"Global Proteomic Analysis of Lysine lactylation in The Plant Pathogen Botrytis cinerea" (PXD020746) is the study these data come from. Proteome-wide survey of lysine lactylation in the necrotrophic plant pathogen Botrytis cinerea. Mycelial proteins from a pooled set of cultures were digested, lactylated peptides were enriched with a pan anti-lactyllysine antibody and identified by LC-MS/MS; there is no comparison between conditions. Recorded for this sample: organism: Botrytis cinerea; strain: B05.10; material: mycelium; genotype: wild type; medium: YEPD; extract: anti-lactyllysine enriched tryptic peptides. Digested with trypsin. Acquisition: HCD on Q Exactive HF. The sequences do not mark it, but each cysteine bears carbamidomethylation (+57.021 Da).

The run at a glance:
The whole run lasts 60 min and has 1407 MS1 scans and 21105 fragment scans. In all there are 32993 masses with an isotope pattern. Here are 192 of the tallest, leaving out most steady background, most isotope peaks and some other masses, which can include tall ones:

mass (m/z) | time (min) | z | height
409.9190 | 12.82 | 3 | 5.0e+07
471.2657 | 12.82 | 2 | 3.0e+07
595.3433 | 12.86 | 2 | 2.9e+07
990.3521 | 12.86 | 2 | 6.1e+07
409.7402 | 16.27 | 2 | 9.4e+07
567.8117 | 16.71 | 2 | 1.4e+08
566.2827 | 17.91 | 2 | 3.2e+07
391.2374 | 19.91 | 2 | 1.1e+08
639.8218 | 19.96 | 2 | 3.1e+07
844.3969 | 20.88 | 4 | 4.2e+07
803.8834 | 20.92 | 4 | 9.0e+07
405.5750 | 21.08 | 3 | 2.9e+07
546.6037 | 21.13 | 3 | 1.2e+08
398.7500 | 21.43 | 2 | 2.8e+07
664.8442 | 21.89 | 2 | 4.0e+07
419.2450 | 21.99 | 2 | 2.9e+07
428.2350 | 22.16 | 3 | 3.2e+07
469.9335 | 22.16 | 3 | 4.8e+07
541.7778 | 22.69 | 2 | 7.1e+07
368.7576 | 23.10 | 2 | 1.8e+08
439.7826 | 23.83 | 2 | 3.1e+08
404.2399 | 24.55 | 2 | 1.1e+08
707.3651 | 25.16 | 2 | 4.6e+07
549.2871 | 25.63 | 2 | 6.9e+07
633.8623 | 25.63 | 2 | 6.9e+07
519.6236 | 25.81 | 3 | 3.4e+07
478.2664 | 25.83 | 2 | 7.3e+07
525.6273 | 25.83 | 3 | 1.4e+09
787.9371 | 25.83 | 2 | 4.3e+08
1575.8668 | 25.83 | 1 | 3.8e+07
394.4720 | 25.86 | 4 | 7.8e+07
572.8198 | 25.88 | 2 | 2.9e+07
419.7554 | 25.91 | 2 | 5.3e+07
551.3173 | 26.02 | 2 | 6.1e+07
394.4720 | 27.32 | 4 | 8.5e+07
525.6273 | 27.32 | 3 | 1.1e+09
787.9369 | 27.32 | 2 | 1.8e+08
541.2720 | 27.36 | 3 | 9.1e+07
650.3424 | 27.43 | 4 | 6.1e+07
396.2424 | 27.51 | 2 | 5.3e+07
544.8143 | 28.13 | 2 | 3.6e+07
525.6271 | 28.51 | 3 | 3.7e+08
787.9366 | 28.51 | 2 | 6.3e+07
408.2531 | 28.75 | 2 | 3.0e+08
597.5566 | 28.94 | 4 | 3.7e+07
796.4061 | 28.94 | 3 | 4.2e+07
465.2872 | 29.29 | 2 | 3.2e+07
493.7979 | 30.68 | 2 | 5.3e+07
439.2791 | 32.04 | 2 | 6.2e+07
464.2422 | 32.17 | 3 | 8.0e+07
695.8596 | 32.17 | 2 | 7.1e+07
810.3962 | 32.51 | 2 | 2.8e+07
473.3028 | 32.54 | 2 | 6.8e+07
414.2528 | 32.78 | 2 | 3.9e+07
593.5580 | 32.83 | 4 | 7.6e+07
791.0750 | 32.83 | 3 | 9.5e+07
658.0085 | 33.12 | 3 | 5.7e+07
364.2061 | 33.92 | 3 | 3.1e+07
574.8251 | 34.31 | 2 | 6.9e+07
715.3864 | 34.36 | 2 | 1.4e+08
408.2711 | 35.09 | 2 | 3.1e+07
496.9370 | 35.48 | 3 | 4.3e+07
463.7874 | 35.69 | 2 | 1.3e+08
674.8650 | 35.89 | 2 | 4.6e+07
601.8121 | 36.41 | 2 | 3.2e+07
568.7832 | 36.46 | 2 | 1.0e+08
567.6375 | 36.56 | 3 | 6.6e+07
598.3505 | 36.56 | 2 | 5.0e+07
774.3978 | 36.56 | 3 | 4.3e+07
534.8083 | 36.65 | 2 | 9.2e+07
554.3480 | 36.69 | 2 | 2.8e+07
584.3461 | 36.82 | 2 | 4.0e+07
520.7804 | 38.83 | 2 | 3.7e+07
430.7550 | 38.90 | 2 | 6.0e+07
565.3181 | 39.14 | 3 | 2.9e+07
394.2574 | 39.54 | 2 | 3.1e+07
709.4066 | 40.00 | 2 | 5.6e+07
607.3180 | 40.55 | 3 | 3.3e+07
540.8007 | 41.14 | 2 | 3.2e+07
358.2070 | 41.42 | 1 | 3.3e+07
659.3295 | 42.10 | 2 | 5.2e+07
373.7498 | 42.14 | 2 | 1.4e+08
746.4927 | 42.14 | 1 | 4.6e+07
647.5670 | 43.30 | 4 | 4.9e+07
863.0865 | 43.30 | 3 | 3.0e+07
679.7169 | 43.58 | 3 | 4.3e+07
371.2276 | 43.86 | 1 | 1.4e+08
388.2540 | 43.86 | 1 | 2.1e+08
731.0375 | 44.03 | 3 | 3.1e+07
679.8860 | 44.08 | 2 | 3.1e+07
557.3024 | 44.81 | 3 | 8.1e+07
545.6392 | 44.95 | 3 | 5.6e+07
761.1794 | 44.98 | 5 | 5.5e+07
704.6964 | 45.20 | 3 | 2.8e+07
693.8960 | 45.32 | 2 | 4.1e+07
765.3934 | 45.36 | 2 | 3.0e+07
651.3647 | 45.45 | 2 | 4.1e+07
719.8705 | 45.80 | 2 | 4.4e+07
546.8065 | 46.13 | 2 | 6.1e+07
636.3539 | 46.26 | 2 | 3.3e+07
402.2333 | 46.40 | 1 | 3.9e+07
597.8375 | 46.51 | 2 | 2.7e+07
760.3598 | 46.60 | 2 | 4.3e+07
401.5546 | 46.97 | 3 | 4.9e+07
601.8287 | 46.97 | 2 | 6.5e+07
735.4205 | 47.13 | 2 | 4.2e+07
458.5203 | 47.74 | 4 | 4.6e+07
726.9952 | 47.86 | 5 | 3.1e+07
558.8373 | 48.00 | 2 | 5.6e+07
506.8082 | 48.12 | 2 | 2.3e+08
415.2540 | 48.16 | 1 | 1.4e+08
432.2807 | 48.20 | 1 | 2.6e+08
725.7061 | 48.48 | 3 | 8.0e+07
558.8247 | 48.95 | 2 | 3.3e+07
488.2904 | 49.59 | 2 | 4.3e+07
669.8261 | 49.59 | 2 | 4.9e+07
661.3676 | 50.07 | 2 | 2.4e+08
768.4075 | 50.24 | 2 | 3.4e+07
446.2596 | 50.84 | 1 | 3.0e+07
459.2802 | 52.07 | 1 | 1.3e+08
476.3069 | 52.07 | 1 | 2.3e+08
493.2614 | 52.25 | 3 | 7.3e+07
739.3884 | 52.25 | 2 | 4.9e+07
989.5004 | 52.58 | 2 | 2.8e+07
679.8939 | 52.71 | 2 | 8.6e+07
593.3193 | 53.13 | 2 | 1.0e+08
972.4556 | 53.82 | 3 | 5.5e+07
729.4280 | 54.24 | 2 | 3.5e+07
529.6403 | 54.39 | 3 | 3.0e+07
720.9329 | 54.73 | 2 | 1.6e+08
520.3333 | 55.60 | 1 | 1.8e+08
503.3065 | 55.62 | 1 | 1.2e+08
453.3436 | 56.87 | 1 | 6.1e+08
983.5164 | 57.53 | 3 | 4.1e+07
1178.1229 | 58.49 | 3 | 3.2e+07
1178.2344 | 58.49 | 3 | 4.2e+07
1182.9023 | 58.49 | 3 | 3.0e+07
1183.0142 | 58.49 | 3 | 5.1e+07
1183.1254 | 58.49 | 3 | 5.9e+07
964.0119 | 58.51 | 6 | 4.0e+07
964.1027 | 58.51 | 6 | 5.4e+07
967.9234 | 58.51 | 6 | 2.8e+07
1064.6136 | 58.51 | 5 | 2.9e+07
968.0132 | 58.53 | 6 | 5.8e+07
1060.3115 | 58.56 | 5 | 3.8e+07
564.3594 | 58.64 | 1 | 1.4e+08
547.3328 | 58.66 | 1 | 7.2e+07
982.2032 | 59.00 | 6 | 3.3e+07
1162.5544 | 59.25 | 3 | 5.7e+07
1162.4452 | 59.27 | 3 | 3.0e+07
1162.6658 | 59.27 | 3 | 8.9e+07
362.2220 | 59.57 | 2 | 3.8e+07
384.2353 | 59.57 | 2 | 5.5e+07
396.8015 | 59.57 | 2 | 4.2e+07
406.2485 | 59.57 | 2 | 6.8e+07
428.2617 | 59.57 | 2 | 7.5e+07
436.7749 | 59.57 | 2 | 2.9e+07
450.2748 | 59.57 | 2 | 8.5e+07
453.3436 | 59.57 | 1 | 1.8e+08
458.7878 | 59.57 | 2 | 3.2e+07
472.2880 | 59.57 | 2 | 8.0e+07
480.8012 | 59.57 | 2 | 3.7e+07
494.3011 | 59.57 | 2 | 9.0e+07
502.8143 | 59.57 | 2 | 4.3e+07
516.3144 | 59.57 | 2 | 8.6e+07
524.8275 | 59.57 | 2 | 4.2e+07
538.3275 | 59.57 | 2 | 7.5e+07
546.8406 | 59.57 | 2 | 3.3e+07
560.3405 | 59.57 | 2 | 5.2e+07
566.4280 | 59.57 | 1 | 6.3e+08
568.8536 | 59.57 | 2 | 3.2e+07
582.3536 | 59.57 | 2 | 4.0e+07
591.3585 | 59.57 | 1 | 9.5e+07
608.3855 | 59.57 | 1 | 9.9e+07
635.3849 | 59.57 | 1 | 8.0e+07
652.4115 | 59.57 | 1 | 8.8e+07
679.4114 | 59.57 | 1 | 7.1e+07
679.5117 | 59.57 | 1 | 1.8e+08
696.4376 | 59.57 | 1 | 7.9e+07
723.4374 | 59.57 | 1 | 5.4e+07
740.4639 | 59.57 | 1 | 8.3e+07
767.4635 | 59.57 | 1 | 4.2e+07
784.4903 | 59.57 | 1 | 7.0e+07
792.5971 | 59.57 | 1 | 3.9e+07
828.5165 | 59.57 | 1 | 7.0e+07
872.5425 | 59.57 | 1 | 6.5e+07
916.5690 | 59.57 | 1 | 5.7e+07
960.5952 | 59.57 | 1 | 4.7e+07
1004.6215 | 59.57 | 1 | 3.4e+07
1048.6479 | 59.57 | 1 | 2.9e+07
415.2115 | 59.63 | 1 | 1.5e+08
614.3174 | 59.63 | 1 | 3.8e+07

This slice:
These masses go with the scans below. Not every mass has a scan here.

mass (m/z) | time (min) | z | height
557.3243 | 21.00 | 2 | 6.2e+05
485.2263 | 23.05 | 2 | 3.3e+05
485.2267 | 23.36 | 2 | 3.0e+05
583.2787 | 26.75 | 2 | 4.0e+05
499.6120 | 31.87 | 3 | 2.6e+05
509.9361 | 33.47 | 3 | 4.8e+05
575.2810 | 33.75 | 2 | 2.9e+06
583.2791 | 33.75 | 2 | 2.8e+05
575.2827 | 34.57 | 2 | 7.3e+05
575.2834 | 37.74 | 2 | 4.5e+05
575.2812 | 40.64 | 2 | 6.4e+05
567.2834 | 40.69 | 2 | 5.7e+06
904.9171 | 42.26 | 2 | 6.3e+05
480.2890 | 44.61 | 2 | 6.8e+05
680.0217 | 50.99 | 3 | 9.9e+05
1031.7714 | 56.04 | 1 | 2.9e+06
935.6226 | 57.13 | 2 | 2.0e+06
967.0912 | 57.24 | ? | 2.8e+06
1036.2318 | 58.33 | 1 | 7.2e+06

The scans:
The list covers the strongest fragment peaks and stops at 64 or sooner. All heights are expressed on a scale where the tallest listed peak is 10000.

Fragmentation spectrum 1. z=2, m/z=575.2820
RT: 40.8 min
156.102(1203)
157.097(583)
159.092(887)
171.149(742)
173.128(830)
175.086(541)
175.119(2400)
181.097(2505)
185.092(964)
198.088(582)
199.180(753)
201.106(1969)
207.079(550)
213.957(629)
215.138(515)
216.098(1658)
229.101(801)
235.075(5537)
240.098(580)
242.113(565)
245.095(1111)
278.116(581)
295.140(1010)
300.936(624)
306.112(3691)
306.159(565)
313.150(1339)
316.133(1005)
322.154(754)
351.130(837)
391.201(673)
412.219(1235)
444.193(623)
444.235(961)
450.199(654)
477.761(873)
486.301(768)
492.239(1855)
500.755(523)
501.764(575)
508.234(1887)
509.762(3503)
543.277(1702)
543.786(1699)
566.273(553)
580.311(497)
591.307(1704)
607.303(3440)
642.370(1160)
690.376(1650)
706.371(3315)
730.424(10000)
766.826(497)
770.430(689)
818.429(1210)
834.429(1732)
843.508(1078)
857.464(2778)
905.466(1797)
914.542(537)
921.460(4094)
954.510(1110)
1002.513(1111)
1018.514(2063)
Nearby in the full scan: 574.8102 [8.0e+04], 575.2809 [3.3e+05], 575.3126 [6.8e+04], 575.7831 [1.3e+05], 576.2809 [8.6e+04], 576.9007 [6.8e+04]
Peaks accounted for:
y7: 921.460
y8²⁺: 509.762
y4: 607.303
y5: 706.371
y7-CH4SO: 857.464
y1: 175.119
y8: 1018.514
a2: 201.106
y3: 508.234
y6: 834.429
PSQ internal: 313.150
PSQV internal: 412.219
y5-CH4SO: 642.370
y8-CH4SO: 954.510
PSQ-H2O internal: 295.140
b3: 316.133
y3-CH4SO: 444.235
imm(W): 159.092
y8-CH4SO²⁺: 477.761
b2: 229.101
y2: 322.154
y6-CH4SO: 770.430
b4: 444.193
p-H2O²⁺: 566.273
y8-H2O²⁺: 500.755
Best hit: MPSQVVWM(+15.99)R
How sure: 0.98

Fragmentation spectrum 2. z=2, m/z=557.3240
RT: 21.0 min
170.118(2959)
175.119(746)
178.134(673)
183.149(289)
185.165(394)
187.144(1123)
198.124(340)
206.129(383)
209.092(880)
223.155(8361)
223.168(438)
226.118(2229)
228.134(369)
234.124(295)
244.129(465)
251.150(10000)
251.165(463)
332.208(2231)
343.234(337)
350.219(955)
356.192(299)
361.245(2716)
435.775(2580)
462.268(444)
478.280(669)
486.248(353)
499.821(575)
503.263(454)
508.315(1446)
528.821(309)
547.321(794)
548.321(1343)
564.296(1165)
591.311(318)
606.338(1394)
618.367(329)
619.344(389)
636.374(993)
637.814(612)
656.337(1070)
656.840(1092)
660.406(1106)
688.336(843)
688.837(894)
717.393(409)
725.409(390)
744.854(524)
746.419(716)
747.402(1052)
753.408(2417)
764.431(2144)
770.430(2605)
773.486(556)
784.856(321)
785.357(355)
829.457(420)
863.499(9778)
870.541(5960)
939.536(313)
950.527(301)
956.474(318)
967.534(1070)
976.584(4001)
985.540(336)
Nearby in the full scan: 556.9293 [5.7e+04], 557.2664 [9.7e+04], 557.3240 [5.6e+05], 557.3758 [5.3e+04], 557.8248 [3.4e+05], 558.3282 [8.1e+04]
Peaks accounted for:
b2: 251.150
y6: 863.499
a2: 223.155
y7: 976.584
y2: 361.245
b6: 753.408
b3-H2O: 332.208
y5: 764.431
y3: 508.315
b5: 606.338
p-H2O²⁺: 548.321
b7: 967.534
y5-NH3: 747.402
y4: 636.374
b3: 350.219
b4: 478.280
VQQF internal: 503.263
a6: 725.409
y4-NH3: 619.344
VQ internal: 228.134
y2-H2O: 343.234
a7: 939.536
VQQ internal: 356.192
Best hit: HLVQQFK(+86.04)K
How sure: 0.90

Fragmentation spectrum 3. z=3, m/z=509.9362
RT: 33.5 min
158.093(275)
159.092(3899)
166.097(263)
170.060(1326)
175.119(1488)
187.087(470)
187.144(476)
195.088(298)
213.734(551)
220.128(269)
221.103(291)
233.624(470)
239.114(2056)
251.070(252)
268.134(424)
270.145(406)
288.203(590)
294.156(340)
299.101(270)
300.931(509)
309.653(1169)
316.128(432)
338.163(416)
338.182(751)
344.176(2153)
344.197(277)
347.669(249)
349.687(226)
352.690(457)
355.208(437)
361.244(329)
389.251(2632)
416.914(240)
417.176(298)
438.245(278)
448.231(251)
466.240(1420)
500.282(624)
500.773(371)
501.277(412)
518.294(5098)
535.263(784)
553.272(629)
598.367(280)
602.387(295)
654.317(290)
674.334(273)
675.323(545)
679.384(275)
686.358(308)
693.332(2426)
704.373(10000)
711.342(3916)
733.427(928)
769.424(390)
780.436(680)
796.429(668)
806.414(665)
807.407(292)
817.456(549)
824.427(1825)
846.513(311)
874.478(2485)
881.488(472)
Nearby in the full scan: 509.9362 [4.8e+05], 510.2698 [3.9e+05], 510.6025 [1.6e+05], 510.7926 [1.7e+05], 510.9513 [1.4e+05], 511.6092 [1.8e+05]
Peaks accounted for:
y5: 704.373
y4: 518.294
b7: 711.342
imm(W): 159.092
y3: 389.251
y7: 874.478
b7-H2O: 693.332
y5-NH3²⁺: 344.176
b2: 239.114
b8: 824.427
y1: 175.119
b4: 466.240
b5-H2O: 535.263
b3: 338.182
a8: 796.429
b8-H2O: 806.414
b5: 553.272
y4-H2O: 500.282
y2: 288.203
y6: 817.456
b4²⁺: 233.624
y5²⁺: 352.690
WE internal: 316.128
b5-H2O²⁺: 268.134
y5-H2O: 686.358
WET internal: 417.176
b2-H2O: 221.103
b6: 654.317
a4: 438.245
y1-NH3: 158.093
b4-H2O: 448.231
Best hit: HTVQSTGIWETIR
How sure: 0.99

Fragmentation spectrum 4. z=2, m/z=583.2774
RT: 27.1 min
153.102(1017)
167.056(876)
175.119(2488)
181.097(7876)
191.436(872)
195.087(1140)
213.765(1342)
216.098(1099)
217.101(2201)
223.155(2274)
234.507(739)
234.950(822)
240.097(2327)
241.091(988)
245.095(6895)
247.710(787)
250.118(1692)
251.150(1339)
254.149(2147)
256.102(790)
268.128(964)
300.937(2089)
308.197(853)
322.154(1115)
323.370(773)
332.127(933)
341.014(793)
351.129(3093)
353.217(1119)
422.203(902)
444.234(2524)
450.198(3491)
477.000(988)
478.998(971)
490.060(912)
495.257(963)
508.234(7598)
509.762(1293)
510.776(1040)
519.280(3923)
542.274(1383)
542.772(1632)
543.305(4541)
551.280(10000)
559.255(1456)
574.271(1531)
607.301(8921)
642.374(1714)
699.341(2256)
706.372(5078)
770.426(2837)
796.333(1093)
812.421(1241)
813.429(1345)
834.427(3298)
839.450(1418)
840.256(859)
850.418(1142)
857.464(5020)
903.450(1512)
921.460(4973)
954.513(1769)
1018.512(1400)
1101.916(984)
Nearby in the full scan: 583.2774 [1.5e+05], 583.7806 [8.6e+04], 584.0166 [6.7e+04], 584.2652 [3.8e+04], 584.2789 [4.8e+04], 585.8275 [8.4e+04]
Relative to scan 1, this peptide measures about 15.99 Da heavier. Shared peaks include that scan's y2, y3, y4, y5, y6, y7, y8 and y8²⁺. Moved by the same mass: scan 1's b2 to 245.095, b3 to 332.127.
Peaks accounted for:
p-CH4SO²⁺: 551.280
y4: 607.301
b2-CH4SO: 181.097
y3: 508.234
b2: 245.095
y5: 706.372
y7-CH4SO: 857.464
y7: 921.460
y4-CH4SO: 543.305
y6: 834.427
y6-CH4SO: 770.426
y3-CH4SO: 444.234
y1: 175.119
a2: 217.101
y8-CH4SO: 954.513
y5-CH4SO: 642.374
p-H2O²⁺: 574.271
y7-H2O: 903.450
b5: 559.255
y8: 1018.512
y8²⁺: 509.762
y2: 322.154
b3-CH4SO: 268.128
b5-CH4SO: 495.257
b3: 332.127
Best hit: M(+15.99)PSQVVWM(+15.99)R
How sure: 0.99

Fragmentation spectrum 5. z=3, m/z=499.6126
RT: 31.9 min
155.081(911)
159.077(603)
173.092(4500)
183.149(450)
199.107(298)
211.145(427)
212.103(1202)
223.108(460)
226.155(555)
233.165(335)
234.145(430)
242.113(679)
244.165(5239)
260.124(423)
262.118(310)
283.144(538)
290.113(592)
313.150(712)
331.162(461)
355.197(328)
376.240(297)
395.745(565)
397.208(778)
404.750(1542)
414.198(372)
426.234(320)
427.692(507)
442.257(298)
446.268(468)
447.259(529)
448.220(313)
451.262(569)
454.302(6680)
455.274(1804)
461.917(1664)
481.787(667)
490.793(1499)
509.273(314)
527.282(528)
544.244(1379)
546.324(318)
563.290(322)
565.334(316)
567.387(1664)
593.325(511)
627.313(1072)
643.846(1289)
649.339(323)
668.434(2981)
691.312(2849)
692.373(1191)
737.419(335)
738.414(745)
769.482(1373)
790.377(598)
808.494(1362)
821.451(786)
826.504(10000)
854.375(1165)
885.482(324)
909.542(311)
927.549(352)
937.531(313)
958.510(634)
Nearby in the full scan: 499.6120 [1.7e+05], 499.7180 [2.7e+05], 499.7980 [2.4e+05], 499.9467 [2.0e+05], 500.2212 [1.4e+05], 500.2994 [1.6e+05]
Peaks accounted for:
y12³⁺: 461.917
y11²⁺: 643.846
y12²⁺: 692.373
y7: 821.451
y8: 958.510
y10²⁺: 593.325
a2: 183.149
b2: 211.145
b4: 426.234
y5: 546.324
Best hit: IPTNIHFQASQIK
How sure: 0.90

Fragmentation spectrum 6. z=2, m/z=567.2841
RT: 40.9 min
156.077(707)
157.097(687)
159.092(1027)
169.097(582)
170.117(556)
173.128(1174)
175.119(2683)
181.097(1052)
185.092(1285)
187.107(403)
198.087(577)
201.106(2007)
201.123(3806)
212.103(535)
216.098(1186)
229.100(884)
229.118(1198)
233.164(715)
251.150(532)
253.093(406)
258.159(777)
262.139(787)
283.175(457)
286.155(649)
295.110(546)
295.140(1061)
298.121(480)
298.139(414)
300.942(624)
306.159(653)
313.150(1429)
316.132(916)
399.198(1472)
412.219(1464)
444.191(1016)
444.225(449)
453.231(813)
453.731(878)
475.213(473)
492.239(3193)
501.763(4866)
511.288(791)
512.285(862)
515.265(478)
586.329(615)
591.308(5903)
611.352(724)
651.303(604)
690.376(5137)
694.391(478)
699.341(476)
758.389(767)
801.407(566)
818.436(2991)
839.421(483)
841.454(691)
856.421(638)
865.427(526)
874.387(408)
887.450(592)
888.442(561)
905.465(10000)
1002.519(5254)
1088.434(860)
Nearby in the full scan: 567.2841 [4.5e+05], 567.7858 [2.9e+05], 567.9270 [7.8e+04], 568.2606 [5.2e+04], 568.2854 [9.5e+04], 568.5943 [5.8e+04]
Compared with scan 1, the neutral mass is about 16.00 Da lighter. Recurring here: that scan's b2, b3, b4 and y1. Moved by the same mass: that scan's y2 to 306.159, y3 to 492.239, y4 to 591.308, y5 to 690.376, y6 to 818.436.
Peaks accounted for:
y7: 905.465
y4: 591.308
y8: 1002.519
y5: 690.376
y8²⁺: 501.763
y3: 492.239
y6: 818.436
y1: 175.119
a2: 201.106
PSQV internal: 412.219
PSQ internal: 313.150
PS internal: 185.092
SQ internal: 216.098
PSQ-H2O internal: 295.140
imm(W): 159.092
b4: 444.191
b3: 316.132
b2: 229.100
PSQVV internal: 511.288
VW-CO internal: 258.159
PS-CO internal: 157.097
y2: 306.159
VW internal: 286.155
y7-H2O: 887.450
SQ-H2O internal: 198.087
y6-NH3: 801.407
y7-NH3: 888.442
b3-H2O: 298.121
y3-NH3: 475.213
Best hit: MPSQVVWMR
How sure: 0.99

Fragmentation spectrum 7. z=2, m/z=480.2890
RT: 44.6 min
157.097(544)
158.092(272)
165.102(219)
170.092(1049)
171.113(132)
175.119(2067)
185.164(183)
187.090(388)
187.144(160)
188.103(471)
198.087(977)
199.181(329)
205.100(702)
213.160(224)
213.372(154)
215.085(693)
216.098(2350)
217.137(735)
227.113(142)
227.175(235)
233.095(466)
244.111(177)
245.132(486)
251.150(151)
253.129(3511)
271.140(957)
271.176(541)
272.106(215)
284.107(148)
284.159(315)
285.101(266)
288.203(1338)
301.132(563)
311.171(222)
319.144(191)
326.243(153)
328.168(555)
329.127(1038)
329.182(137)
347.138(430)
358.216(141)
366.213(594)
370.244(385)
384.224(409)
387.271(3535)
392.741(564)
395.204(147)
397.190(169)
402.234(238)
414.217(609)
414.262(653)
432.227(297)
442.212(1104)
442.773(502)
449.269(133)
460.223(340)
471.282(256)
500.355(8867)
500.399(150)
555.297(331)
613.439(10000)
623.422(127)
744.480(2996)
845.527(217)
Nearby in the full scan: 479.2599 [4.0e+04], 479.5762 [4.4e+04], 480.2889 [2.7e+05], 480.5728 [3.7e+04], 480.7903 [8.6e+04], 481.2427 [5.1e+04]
Peaks accounted for:
y5: 613.439
y4: 500.355
y3: 387.271
y6: 744.480
b3: 216.098
y1: 175.119
y2: 288.203
b5-H2O: 442.212
b4-H2O: 329.127
b3-H2O: 198.087
ML-CO internal: 217.137
TM-CO internal: 205.100
TM-H2O internal: 215.085
y7-H2O²⁺: 414.262
y2-NH3: 271.176
y8-H2O²⁺: 442.773
ML internal: 245.132
a3: 188.103
TM internal: 233.095
b4: 347.138
y3-NH3: 370.244
b5: 460.223
b6-H2O: 555.297
LI-CO internal: 199.181
a5: 432.227
y1-NH3: 158.092
p-H2O²⁺: 471.282
LI internal: 227.175
IV internal: 213.160
y7: 845.527
a4: 319.144
IV-CO internal: 185.164
LIV internal: 326.243
MLI internal: 358.216
Best hit: GGTMLIVLR
How sure: 0.99

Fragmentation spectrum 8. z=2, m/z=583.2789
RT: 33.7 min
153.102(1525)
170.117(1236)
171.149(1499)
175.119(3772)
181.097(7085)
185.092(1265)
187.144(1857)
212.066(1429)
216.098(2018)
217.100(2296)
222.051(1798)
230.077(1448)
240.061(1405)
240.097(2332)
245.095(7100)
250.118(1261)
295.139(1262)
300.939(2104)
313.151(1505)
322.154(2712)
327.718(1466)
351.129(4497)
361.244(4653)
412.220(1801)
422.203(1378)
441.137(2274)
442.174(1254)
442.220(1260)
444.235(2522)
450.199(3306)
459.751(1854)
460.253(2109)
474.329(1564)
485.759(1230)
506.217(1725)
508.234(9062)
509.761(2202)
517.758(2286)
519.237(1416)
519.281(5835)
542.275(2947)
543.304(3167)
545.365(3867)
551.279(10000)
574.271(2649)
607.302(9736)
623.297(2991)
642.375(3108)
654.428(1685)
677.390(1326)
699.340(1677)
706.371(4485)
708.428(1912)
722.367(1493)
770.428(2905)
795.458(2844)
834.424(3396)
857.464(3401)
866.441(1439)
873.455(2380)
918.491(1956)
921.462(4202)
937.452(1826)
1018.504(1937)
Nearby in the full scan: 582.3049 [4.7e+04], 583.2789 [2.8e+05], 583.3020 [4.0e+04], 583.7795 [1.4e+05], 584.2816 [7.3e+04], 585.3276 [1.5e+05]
Same precursor as scan 4, but 7 min later. Recurring here: scan 4's y2, y3, y4, y5, y6, y7, y8 and y8²⁺.
Peaks accounted for:
p-CH4SO²⁺: 551.279
y4: 607.302
y3: 508.234
b2: 245.095
b2-CH4SO: 181.097
y5: 706.371
y7: 921.462
y1: 175.119
y7-CH4SO: 857.464
y6: 834.424
y4-CH4SO: 543.304
y5-CH4SO: 642.375
y6-CH4SO: 770.428
y2: 322.154
p-H2O²⁺: 574.271
y3-CH4SO: 444.235
a2: 217.100
y8²⁺: 509.761
y8: 1018.504
PSQV internal: 412.220
PSQ internal: 313.151
PSQ-H2O internal: 295.139
b4-H2O: 442.174
Best hit: M(+15.99)PSQVVWM(+15.99)R
How sure: 0.99

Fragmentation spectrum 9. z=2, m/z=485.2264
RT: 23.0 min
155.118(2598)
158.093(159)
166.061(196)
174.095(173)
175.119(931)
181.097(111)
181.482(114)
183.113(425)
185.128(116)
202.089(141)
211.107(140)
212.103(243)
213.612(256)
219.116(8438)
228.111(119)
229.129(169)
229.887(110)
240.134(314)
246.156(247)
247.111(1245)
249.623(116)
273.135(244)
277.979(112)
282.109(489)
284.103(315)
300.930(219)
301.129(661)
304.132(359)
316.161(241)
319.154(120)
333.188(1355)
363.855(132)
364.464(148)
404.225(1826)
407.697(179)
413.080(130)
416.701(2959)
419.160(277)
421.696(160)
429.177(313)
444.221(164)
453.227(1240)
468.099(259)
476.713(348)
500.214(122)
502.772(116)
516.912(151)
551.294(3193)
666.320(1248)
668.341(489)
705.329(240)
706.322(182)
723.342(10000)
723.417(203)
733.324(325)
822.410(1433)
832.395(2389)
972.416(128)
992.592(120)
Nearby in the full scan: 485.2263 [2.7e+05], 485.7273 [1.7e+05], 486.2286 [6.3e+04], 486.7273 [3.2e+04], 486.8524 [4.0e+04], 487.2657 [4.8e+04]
Peaks accounted for:
y7: 723.342
a2: 219.116
y5: 551.294
y4: 404.225
y8: 822.410
y3: 333.188
y6: 666.320
b2: 247.111
p-CH4SO²⁺: 453.227
y1: 175.119
b2-CH4SO: 183.113
b3: 304.132
p-NH3²⁺: 476.713
b3-CH4SO: 240.134
b4: 419.160
y2: 246.156
y3-NH3: 316.161
y7-H2O: 705.329
y7-NH3: 706.322
y2-NH3: 229.129
y1-NH3: 158.093
Best hit: M(+15.99)VGDFASAR
How sure: 0.99

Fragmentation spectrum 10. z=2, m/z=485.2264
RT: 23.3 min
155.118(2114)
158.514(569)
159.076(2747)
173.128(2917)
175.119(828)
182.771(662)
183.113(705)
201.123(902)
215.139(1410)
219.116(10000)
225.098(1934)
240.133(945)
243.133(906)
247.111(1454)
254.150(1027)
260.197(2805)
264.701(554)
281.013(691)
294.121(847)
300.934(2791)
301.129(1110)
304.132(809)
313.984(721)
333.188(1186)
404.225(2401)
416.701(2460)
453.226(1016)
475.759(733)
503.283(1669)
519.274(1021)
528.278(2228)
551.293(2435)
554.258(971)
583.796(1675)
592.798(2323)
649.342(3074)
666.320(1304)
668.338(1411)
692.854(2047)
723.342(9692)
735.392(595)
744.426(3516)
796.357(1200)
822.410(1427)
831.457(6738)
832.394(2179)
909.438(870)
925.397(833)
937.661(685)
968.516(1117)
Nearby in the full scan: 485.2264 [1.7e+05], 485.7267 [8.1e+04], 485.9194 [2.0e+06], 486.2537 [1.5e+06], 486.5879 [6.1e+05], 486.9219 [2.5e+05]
Same precursor as scan 9 and at about the same time. The peaks in common include that scan's b3, y1, y3, y4, y5, y6, y7 and y8.
Peaks accounted for:
a2: 219.116
y7: 723.342
y5: 551.293
y4: 404.225
b2: 247.111
y8: 822.410
y6: 666.320
y3: 333.188
p-CH4SO²⁺: 453.226
b3-CH4SO: 240.133
y1: 175.119
b3: 304.132
b2-CH4SO: 183.113
Best hit: M(+15.99)VGDFASAR
How sure: 0.99

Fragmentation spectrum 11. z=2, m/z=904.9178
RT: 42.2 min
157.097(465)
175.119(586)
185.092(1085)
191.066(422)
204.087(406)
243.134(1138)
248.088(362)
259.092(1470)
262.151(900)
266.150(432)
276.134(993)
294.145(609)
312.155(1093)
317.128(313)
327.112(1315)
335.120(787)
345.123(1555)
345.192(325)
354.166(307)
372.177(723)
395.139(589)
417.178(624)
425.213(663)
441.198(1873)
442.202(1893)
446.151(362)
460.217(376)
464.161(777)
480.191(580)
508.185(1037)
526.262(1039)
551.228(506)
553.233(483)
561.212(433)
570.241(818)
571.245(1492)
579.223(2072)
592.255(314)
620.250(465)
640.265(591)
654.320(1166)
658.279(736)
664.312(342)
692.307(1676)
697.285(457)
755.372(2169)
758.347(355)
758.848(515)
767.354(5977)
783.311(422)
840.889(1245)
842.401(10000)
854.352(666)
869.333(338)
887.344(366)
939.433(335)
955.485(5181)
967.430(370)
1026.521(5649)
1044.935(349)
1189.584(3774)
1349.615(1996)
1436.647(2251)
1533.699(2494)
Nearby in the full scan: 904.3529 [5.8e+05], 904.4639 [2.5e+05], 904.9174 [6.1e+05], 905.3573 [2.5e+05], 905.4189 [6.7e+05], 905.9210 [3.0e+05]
Peaks accounted for:
y7: 842.401
y13²⁺: 767.354
y9: 1026.521
y8: 955.485
y10: 1189.584
y13: 1533.699
y12: 1436.647
y6: 755.372
PSCYA internal: 579.223
y11: 1349.615
PSCYAI internal: 692.307
PSC internal: 345.123
PSC-H2O internal: 327.112
y14²⁺: 840.889
y5: 654.320
PS internal: 185.092
y4: 526.262
PSCY internal: 508.185
b3: 276.134
y2: 262.151
b8: 854.352
y3: 425.213
CYA internal: 395.139
y1: 175.119
y13-H2O²⁺ M+1: 758.848
PS-CO internal: 157.097
b6: 620.250
b7: 783.311
b5: 460.217
b9: 967.430
y13-H2O²⁺: 758.347
a9: 939.433
a6: 592.255
Best hit: AGFPSCYAISTQTYSR
How sure: 0.99

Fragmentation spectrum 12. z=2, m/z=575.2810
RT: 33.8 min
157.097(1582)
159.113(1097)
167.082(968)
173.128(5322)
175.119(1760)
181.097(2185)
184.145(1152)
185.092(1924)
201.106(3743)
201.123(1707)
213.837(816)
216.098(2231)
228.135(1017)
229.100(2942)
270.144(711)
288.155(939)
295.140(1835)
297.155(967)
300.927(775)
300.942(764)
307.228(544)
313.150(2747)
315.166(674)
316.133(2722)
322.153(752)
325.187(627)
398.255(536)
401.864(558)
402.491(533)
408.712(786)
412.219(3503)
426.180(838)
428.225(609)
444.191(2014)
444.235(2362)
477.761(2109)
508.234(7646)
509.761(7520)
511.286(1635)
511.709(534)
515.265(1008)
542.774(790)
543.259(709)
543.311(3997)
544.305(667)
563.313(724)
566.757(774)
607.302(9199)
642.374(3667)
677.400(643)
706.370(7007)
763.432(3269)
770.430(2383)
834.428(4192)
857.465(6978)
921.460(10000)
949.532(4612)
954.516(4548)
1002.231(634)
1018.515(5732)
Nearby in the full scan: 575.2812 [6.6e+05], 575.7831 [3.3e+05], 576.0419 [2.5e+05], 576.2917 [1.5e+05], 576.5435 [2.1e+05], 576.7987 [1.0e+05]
The same precursor as scan 1, but 7 min earlier. The peaks in common include scan 1's y2, y3, y4, y5, y6, y7, y8 and y8²⁺.
Peaks accounted for:
y7: 921.460
y4: 607.302
y3: 508.234
y8²⁺: 509.761
y5: 706.370
y7-CH4SO: 857.465
y8: 1018.515
y8-CH4SO: 954.516
y6: 834.428
a2: 201.106
y5-CH4SO: 642.374
PSQV internal: 412.219
b2: 229.100
PSQ internal: 313.150
b3: 316.133
y6-CH4SO: 770.430
y3-CH4SO: 444.235
SQ internal: 216.098
y8-CH4SO²⁺: 477.761
b4: 444.191
PS internal: 185.092
PSQ-H2O internal: 295.140
y1: 175.119
PSQVV internal: 511.286
PS-CO internal: 157.097
QV internal: 228.135
a5: 515.265
PS-H2O internal: 167.082
SQV-H2O internal: 297.155
b4-H2O: 426.180
y2: 322.153
b5: 543.259
SQV internal: 315.166
Best hit: MPSQVVWM(+15.99)R
How sure: 0.99

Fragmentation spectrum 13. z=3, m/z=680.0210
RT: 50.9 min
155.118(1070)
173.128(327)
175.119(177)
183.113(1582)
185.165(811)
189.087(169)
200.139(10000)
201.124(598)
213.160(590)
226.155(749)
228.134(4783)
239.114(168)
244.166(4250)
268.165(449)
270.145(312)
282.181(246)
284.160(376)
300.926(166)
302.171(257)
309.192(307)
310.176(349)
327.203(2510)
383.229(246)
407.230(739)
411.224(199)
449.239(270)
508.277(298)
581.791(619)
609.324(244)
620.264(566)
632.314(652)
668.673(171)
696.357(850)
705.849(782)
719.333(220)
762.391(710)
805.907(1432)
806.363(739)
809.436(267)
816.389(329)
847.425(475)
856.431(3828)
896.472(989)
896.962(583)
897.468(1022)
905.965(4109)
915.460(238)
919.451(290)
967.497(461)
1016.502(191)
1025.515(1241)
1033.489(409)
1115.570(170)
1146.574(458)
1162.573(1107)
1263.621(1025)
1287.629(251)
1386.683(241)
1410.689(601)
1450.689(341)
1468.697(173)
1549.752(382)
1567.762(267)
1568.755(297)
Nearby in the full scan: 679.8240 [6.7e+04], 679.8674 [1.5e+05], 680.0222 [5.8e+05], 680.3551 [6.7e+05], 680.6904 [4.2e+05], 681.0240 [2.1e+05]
Peaks accounted for:
a2: 200.139
b2: 228.134
y2: 244.166
y16²⁺: 905.965
y15²⁺: 856.431
b3: 327.203
VT-H2O internal: 183.113
y14²⁺: 805.907
y9: 1025.515
y10: 1162.573
y11: 1263.621
y16-H2O²⁺ M+1: 897.468
y8: 896.472
y6: 696.357
LV-CO internal: 185.165
y12²⁺: 705.849
y2-H2O: 226.155
y3: 407.230
y13²⁺: 762.391
y11²⁺: 632.314
y10²⁺: 581.791
y12: 1410.689
VT internal: 201.124
LV internal: 213.160
y16-H2O²⁺: 896.962
y15-H2O²⁺: 847.425
TSL-H2O internal: 284.160
b3-NH3: 310.176
VT-CO internal: 173.128
b3-H2O: 309.192
y4: 508.277
TSLF internal: 449.239
y7: 809.436
TSL internal: 302.171
y5: 609.324
b4-NH3: 411.224
TS internal: 189.087
TH internal: 239.114
Best hit: NLVTSLFTHESISTTYPK
How sure: 0.99

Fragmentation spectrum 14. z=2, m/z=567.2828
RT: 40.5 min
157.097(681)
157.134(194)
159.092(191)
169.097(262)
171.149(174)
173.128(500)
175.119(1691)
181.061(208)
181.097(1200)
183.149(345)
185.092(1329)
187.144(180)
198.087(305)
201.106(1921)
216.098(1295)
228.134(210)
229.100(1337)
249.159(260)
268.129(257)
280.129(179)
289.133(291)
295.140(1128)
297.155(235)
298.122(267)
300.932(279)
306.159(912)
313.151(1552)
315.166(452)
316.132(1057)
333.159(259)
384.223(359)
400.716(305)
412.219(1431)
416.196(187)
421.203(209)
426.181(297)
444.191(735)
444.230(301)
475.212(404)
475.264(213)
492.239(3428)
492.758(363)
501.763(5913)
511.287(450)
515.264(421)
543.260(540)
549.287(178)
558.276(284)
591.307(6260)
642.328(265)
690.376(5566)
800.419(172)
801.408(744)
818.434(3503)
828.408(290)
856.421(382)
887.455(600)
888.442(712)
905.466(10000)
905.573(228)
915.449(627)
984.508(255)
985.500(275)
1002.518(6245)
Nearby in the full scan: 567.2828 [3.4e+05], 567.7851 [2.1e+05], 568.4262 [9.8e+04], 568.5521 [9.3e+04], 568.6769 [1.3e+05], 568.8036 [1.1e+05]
Same precursor as scan 6 and at about the same time. Shared peaks include that scan's y2, y3, y4, y5, y6, y7, y8 and y8²⁺.
Peaks accounted for:
y7: 905.466
y4: 591.307
y8: 1002.518
y8²⁺: 501.763
y5: 690.376
y6: 818.434
y3: 492.239
a2: 201.106
y1: 175.119
PSQ internal: 313.151
PSQV internal: 412.219
b2: 229.100
PS internal: 185.092
SQ internal: 216.098
PSQ-H2O internal: 295.140
b3: 316.132
y2: 306.159
y6-NH3: 801.408
b4: 444.191
y7-NH3: 888.442
PS-CO internal: 157.097
y7-H2O: 887.455
b5: 543.260
SQV internal: 315.166
PSQVV internal: 511.287
a5: 515.264
y3-NH3: 475.212
y8-H2O²⁺: 492.758
SQ-H2O internal: 198.087
y7-H2O²⁺: 444.230
b4-H2O: 426.181
y2-NH3: 289.133
b7: 828.408
p-H2O²⁺: 558.276
y8-NH3: 985.500
b3-H2O: 298.122
b6: 642.328
y8-H2O: 984.508
SQV-H2O internal: 297.155
QV internal: 228.134
imm(W): 159.092
a4: 416.196
Best hit: MPSQVVWMR
How sure: 0.99

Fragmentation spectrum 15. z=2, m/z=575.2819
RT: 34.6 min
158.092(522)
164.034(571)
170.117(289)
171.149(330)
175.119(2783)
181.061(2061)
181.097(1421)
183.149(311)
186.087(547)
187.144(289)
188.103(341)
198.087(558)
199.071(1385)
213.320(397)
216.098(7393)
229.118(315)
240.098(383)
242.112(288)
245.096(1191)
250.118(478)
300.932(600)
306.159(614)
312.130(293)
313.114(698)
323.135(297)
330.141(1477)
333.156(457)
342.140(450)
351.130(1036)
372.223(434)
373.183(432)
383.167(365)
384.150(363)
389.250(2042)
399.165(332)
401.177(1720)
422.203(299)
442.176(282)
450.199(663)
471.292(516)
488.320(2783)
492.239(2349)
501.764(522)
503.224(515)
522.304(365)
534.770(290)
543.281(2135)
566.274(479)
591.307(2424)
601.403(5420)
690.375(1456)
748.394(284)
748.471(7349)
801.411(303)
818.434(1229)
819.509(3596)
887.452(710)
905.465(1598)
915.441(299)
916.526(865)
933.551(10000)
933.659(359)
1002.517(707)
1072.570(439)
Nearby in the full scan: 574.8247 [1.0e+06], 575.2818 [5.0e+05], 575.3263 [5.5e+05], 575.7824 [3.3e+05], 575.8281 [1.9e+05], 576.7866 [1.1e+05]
Relative to scan 4, the neutral mass is about 15.99 Da lighter. The peaks in common include that scan's b2 and y1. Shifted by that mass: that scan's y2 to 306.159, y3 to 492.239, y4 to 591.307, y5 to 690.375, y6 to 818.434.
Peaks accounted for:
y1: 175.119
y4: 591.307
y3: 492.239
p-CH4SO²⁺: 543.281
y7: 905.465
y5: 690.375
b2-CH4SO: 181.097
y6: 818.434
b2: 245.096
y7-H2O: 887.452
y8: 1002.517
y2: 306.159
y8²⁺: 501.764
y1-NH3: 158.092
p-H2O²⁺: 566.274
y6-NH3: 801.411
b4-H2O: 442.176
Best hit: M(+15.99)PSQVVWMR
How sure: 0.99

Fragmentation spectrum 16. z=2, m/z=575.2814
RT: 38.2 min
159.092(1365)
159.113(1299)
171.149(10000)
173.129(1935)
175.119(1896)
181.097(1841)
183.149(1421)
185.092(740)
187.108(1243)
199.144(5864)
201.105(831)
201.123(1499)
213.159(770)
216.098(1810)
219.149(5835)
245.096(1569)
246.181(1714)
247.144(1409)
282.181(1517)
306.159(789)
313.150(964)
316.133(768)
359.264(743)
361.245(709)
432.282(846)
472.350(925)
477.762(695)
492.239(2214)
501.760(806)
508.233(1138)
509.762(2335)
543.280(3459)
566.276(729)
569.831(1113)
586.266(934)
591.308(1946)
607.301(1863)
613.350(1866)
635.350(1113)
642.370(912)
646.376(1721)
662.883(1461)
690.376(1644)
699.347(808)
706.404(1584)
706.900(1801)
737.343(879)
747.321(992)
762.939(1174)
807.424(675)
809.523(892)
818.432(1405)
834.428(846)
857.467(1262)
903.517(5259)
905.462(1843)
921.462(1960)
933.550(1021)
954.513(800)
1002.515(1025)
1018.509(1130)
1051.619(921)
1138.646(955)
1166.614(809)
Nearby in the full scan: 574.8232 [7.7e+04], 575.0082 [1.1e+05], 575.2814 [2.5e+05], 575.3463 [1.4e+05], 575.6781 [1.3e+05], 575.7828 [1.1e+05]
The same precursor as scan 15, but 4 min later. The peaks in common include scan 15's y2, y3, y4, y5, y6, y7, y8 and y8²⁺.
Peaks accounted for:
p-CH4SO²⁺: 543.280
y3: 492.239
y4: 591.308
y1: 175.119
y7: 905.462
b2-CH4SO: 181.097
y5: 690.376
b2: 245.096
y6: 818.432
imm(W): 159.092
y8: 1002.515
y8²⁺: 501.760
y2: 306.159
p-H2O²⁺: 566.276
Best hit: M(+15.99)PSQVVWMR
How sure: 0.98

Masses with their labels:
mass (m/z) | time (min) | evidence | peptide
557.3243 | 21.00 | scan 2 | HLVQQFK(+86.04)K
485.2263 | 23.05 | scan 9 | M(+15.99)VGDFASAR
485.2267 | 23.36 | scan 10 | M(+15.99)VGDFASAR
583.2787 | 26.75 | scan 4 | M(+15.99)PSQVVWM(+15.99)R
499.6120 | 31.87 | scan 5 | IPTNIHFQASQIK
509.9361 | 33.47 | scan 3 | HTVQSTGIWETIR
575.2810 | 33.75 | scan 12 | MPSQVVWM(+15.99)R
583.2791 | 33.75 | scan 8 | M(+15.99)PSQVVWM(+15.99)R
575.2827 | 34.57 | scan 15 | M(+15.99)PSQVVWMR
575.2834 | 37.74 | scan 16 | M(+15.99)PSQVVWMR
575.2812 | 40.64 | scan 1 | MPSQVVWM(+15.99)R
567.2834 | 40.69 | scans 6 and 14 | MPSQVVWMR
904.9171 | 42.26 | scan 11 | AGFPSCYAISTQTYSR
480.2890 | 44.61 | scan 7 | GGTMLIVLR
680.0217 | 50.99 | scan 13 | NLVTSLFTHESISTTYPK
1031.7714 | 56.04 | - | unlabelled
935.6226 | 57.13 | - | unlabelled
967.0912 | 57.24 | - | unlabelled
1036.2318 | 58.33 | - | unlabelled